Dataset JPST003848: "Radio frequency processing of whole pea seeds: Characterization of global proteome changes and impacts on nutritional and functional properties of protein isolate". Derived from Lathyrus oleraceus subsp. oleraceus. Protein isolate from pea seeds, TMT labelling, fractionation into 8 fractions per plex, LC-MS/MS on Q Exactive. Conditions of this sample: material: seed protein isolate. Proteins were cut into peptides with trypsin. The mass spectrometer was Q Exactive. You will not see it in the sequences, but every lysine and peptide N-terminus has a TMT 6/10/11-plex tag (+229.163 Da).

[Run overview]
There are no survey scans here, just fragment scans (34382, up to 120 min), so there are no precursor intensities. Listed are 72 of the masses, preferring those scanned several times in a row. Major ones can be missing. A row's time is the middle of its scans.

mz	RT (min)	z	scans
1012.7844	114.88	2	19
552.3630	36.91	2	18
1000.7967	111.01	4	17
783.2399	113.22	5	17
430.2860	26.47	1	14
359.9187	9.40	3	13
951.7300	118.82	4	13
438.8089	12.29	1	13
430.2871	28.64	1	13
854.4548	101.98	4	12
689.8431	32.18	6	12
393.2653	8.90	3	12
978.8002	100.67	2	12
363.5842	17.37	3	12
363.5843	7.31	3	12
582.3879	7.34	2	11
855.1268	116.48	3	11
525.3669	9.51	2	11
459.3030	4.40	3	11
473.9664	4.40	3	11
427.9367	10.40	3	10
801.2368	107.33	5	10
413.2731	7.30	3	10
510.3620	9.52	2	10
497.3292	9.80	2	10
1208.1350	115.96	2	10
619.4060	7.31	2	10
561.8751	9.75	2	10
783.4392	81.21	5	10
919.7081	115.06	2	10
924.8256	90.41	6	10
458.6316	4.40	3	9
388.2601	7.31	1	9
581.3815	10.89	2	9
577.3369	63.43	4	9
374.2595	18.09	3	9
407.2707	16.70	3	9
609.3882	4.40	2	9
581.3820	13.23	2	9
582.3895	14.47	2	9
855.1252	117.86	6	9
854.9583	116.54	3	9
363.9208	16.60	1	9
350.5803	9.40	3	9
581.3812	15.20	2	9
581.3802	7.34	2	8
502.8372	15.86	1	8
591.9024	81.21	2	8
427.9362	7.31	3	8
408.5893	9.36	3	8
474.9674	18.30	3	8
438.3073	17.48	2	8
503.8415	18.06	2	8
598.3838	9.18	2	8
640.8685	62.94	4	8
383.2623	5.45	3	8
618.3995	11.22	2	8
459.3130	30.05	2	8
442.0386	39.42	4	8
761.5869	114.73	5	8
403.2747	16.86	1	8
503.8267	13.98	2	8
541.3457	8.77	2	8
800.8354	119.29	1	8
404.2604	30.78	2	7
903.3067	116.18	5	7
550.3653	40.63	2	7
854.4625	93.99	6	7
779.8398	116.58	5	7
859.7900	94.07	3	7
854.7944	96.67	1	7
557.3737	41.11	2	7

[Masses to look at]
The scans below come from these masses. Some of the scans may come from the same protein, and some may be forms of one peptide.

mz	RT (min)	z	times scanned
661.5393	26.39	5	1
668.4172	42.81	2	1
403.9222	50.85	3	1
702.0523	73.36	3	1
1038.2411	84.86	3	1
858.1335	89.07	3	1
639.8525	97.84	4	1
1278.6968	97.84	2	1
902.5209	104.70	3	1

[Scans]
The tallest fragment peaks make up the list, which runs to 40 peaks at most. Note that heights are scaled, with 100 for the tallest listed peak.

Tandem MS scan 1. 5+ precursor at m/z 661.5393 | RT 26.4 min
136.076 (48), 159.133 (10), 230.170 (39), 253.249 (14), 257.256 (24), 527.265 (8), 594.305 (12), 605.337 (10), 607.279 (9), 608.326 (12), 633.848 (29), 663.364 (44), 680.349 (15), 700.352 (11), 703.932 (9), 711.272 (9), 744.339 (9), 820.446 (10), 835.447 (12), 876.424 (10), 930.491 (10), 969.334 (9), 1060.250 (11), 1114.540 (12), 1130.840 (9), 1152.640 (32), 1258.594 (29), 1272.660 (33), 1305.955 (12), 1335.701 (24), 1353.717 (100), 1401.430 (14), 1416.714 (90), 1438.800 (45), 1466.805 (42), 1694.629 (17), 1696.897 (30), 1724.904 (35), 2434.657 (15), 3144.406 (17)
Marked peaks: 1353.72: b11 | 1416.71: y14 | 136.08: immonium Y | 1438.80: a12 | 1466.81: b12 | 230.17: tag ion | 1724.90: b16 | 1272.66: y12 | 1152.64: b8 | 1696.90: a16 | 633.85: b10(2+) | 1335.70: b11-H2O | 680.35: y13(2+) | 594.31: b4 | 608.33: y11(2+) | 700.35: y14-NH3(2+) | 605.34: b9(2+) | 607.28: y7 | 744.34: y8 | 527.27: y15(3+)
Interpretation: YGSGGGSKGGSISGGGYGSGGGKHSSGGGSR
ID confidence: high, 90%
From: Keratin, type II cytoskeletal 2 epidermal (KRT2, P35908, Homo sapiens) (or a close relative), a common contaminant

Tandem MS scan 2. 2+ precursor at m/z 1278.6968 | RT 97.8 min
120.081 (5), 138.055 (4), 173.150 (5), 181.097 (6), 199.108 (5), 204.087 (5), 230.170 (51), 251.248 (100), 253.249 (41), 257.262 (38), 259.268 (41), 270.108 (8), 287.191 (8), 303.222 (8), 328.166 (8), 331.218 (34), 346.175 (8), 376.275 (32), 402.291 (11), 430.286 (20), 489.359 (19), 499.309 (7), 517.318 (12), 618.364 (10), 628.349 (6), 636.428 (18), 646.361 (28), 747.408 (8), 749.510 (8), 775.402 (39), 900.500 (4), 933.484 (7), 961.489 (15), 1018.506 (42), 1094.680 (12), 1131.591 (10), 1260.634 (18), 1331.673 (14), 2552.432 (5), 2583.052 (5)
Marked peaks: 230.17: tag ion | 1018.51: b7 | 775.40: b5 | 331.22: b1 | 376.28: y1 | 646.36: b4 | 430.29: b2 | 489.36: y2 | 1260.63: b9 | 636.43: y3 | 961.49: b6 | 1331.67: b10 | 1094.68: y7 | 517.32: b3 | 402.29: a2 | 618.36: a4 | 1131.59: b8 | 749.51: y4 | 303.22: a1 | 747.41: a5 | 328.17: int. PTF-H2O | 346.18: int. PTF | 933.48: a6 | 499.31: b3-H2O | 181.10: int. PT-H2O | 628.35: b4-H2O | 199.11: int. PT | 120.08: immonium F
Interpretation: TVSEEWGIEAMPTFLFLK
ID confidence: very high, 99%
From: Thioredoxin h (KIW84_050489, Q8GUR9)

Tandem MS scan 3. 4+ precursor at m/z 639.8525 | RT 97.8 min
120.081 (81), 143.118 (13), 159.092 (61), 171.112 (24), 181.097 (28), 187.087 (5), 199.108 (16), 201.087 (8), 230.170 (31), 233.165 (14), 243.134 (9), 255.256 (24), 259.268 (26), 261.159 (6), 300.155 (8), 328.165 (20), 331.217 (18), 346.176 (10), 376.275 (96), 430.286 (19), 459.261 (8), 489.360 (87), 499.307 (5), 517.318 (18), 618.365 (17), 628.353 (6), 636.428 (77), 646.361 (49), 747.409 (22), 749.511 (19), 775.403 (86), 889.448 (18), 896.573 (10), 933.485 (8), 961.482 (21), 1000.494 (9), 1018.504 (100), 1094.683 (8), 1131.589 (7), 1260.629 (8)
The same neutral mass as scan 2, at another charge and at about the same time. The peaks in common include scan 2's b7, b8, b9, y1, y2, y3, y4 and y7.
Marked peaks: 1018.50: b7 | 376.28: y1 | 489.36: y2 | 775.40: b5 | 120.08: immonium F | 636.43: y3 | 159.09: immonium W | 646.36: b4 | 230.17: tag ion | 181.10: int. PT-H2O | 171.11: int. GI | 747.41: a5 | 961.48: b6 | 328.17: int. PTF-H2O | 749.51: y4 | 430.29: b2 | 331.22: b1 | 517.32: b3 | 618.37: a4 | 199.11: int. PT | 233.17: int. FL-CO | 143.12: int. GI-CO | 896.57: y5 | 346.18: int. PTF | 1000.49: b7-H2O | 243.13: int. IE | 933.49: a6 | 1260.63: b9 | 300.16: int. GIE | 201.09: int. EA | 1094.68: y7 | 459.26: int. PTFL | 1131.59: b8 | 261.16: int. FL | 628.35: b4-H2O | 499.31: b3-H2O
Interpretation: TVSEEWGIEAMPTFLFLK
ID confidence: very high, 99%
From: Thioredoxin h (KIW84_050489, Q8GUR9)

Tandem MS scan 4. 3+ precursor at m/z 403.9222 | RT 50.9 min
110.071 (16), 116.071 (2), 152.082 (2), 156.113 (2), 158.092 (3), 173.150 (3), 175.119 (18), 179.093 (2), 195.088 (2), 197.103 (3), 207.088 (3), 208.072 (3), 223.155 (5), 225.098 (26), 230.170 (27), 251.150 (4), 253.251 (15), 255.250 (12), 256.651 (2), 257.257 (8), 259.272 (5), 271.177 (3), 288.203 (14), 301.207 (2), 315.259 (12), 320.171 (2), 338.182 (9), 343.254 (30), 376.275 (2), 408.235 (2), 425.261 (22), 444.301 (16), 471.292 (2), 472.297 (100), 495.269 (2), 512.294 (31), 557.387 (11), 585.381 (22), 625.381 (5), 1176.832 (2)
Marked peaks: 472.30: b2 | 512.29: y4 | 343.25: b1 | 230.17: tag ion | 225.10: int. SH | 425.26: y3 | 585.38: b3 | 175.12: y1 | 444.30: a2 | 110.07: immonium H | 288.20: y2 | 315.26: a1 | 557.39: a3 | 338.18: int. LSH | 625.38: y5 | 223.16: int. HI-CO | 251.15: int. HI | 158.09: y1-NH3 | 271.18: y2-NH3 | 207.09: int. SH-H2O | 197.10: int. SH-CO | 256.65: y4(2+) | 320.17: int. LSH-H2O | 495.27: y4-NH3 | 408.24: y3-NH3
Interpretation: IELLSHIR
ID confidence: very high, 99%
From: Cytochrome P450 82A1 (CYP82A1, Q43068)

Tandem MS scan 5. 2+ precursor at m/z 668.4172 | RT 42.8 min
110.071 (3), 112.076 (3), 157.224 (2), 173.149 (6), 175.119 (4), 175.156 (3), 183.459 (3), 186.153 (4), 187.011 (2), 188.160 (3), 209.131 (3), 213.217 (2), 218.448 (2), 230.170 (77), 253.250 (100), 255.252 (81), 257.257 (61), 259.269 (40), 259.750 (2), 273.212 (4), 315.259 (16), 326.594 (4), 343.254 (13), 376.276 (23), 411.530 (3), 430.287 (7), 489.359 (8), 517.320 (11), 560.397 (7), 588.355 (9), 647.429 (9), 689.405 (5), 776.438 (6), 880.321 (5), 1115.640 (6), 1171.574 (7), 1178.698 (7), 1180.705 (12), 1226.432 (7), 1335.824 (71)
Marked peaks: 230.17: tag ion | 1335.82: p | 376.28: y1 | 315.26: a1 | 343.25: b1 | 517.32: b3 | 588.36: b4 | 647.43: y4 | 489.36: y2 | 560.40: y3 | 430.29: b2 | 776.44: b6 | 689.41: b5
Interpretation: ISSATSAIK
ID confidence: very high, 99%
From: ArsA/GET3 Anion-transporting ATPase-like domain-containing protein (KIW84_064933, A0A9D4WDL9)

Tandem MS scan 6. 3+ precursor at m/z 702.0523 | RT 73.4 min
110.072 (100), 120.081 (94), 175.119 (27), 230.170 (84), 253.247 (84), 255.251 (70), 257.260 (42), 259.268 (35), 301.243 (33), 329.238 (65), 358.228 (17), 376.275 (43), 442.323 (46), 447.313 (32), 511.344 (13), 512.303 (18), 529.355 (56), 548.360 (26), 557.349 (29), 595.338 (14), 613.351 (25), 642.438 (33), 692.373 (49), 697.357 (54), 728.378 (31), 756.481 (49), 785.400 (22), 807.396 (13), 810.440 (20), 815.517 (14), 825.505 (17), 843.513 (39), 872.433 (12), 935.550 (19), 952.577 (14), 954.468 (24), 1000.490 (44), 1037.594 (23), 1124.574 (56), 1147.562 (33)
Marked peaks: 110.07: immonium H | 120.08: immonium F | 230.17: tag ion | 329.24: b1 | 529.36: b3 | 1124.57: y9 | 692.37: y5 | 756.48: b5 | 442.32: b2 | 843.51: b6 | 301.24: a1 | 642.44: b4 | 175.12: y1 | 954.47: y7 | 1037.59: b8 | 825.51: b6-H2O | 815.52: a6 | 511.34: b3-H2O | 807.40: y6
Interpretation: VISLNSHGLFDFEQLR
ID confidence: very high, 99%
From: Probable glucan 1,3-alpha-glucosidase (KIW84_051910, A0A9D5AGN1)

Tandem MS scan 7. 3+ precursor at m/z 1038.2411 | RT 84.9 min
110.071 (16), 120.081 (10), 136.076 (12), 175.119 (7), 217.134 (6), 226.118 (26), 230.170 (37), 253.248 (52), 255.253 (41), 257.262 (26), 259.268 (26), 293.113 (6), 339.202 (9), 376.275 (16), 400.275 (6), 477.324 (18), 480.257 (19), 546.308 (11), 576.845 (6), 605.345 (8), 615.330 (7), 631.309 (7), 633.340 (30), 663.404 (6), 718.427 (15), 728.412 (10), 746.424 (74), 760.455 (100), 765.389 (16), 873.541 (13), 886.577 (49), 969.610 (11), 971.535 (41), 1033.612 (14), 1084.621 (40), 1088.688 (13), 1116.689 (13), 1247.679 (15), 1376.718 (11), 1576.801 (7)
Marked peaks: 760.46: y4 | 746.42: b6 | 971.54: b8 | 1084.62: b9 | 230.17: tag ion | 633.34: b5 | 226.12: int. PQ | 477.32: y2 | 110.07: immonium H | 376.28: y1 | 1247.68: b10 | 718.43: a6 | 873.54: y5 | 136.08: immonium Y | 546.31: b4 | 1376.72: b11 | 728.41: b6-H2O | 339.20: int. LPQ | 605.35: a5 | 1576.80: b13 | 615.33: b5-H2O | 631.31: int. PQLYE | 293.11: int. YE | 663.40: y3
Interpretation: AGTSSLPQLYEAEIVLNSHLPWTK
ID confidence: very high, 99%
From: Seipin-1 (KIW84_033424, A0A9D4XY14)

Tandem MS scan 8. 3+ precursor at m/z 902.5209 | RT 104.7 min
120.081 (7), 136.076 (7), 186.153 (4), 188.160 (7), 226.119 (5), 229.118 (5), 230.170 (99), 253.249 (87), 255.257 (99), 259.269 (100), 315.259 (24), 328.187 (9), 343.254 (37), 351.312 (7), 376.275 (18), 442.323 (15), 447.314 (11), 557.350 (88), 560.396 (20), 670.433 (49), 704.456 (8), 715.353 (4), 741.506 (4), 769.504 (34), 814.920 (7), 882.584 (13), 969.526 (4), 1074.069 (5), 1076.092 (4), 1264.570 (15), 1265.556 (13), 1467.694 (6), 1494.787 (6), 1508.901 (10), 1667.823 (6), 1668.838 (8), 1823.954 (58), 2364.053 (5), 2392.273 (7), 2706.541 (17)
Marked peaks: no ion series assigned
Interpretation: unassigned

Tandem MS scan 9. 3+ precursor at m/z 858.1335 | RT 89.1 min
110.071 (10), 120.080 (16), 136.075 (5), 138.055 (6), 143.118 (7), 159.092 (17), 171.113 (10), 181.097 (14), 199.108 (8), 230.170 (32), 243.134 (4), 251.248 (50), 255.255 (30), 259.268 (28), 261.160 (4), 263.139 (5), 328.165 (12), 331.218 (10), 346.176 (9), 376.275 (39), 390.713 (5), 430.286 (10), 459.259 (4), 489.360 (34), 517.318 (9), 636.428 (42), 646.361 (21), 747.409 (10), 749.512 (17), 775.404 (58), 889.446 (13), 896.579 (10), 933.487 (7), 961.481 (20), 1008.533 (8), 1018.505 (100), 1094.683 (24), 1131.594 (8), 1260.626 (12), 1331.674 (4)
Against scan 3, this peptide measures about 16.00 Da heavier. Recurring here: that scan's b8, b9, y1, y2, y3, y4, y5 and y7.
Marked peaks: 1018.51: b7 | 775.40: b5 | 636.43: y3 | 376.28: y1 | 489.36: y2 | 230.17: tag ion | 1094.68: y7 | 646.36: b4 | 961.48: b6 | 749.51: y4 | 159.09: immonium W | 120.08: immonium F | 181.10: int. PT-H2O | 1260.63: b9 | 328.17: int. PTF-H2O | 171.11: int. GI | 896.58: y5 | 430.29: b2 | 331.22: b1 | 747.41: a5 | 517.32: b3 | 346.18: int. PTF | 1131.59: b8 | 199.11: int. PT | 933.49: a6 | 143.12: int. GI-CO | 459.26: int. PTFL | 243.13: int. IE | 261.16: int. FL | 1331.67: b10
Interpretation: TVSEEWGIEAM[Oxidation]PTFLFLK
ID confidence: very high, 99%
From: Thioredoxin h (KIW84_050489, Q8GUR9)

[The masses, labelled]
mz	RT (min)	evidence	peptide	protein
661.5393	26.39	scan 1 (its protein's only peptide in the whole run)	YGSGGGSKGGSISGGGYGSGGGKHSSGGGSR	KRT2 of Homo sapiens (or a close relative), a contaminant (rests on one peptide)
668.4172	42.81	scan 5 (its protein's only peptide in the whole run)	ISSATSAIK	ArsA/GET3 Anion-transporting ATPase-like domain-containing protein (A0A9D4WDL9) (rests on one peptide)
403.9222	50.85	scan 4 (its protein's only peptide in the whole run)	IELLSHIR	CYP82A1 (rests on one peptide)
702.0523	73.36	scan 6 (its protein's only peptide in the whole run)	VISLNSHGLFDFEQLR	Probable glucan 1,3-alpha-glucosidase (A0A9D5AGN1) (rests on one peptide)
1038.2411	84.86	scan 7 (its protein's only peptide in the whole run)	AGTSSLPQLYEAEIVLNSHLPWTK	Seipin-1 (A0A9D4XY14) (rests on one peptide)
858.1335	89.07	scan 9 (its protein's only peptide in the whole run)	TVSEEWGIEAM[Oxidation]PTFLFLK	Thioredoxin h (Q8GUR9) (rests on one peptide)
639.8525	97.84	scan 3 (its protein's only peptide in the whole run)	TVSEEWGIEAMPTFLFLK	Thioredoxin h (Q8GUR9) (rests on one peptide)
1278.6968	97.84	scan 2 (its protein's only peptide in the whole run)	TVSEEWGIEAMPTFLFLK	Thioredoxin h (Q8GUR9) (rests on one peptide)
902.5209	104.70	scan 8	unassigned	-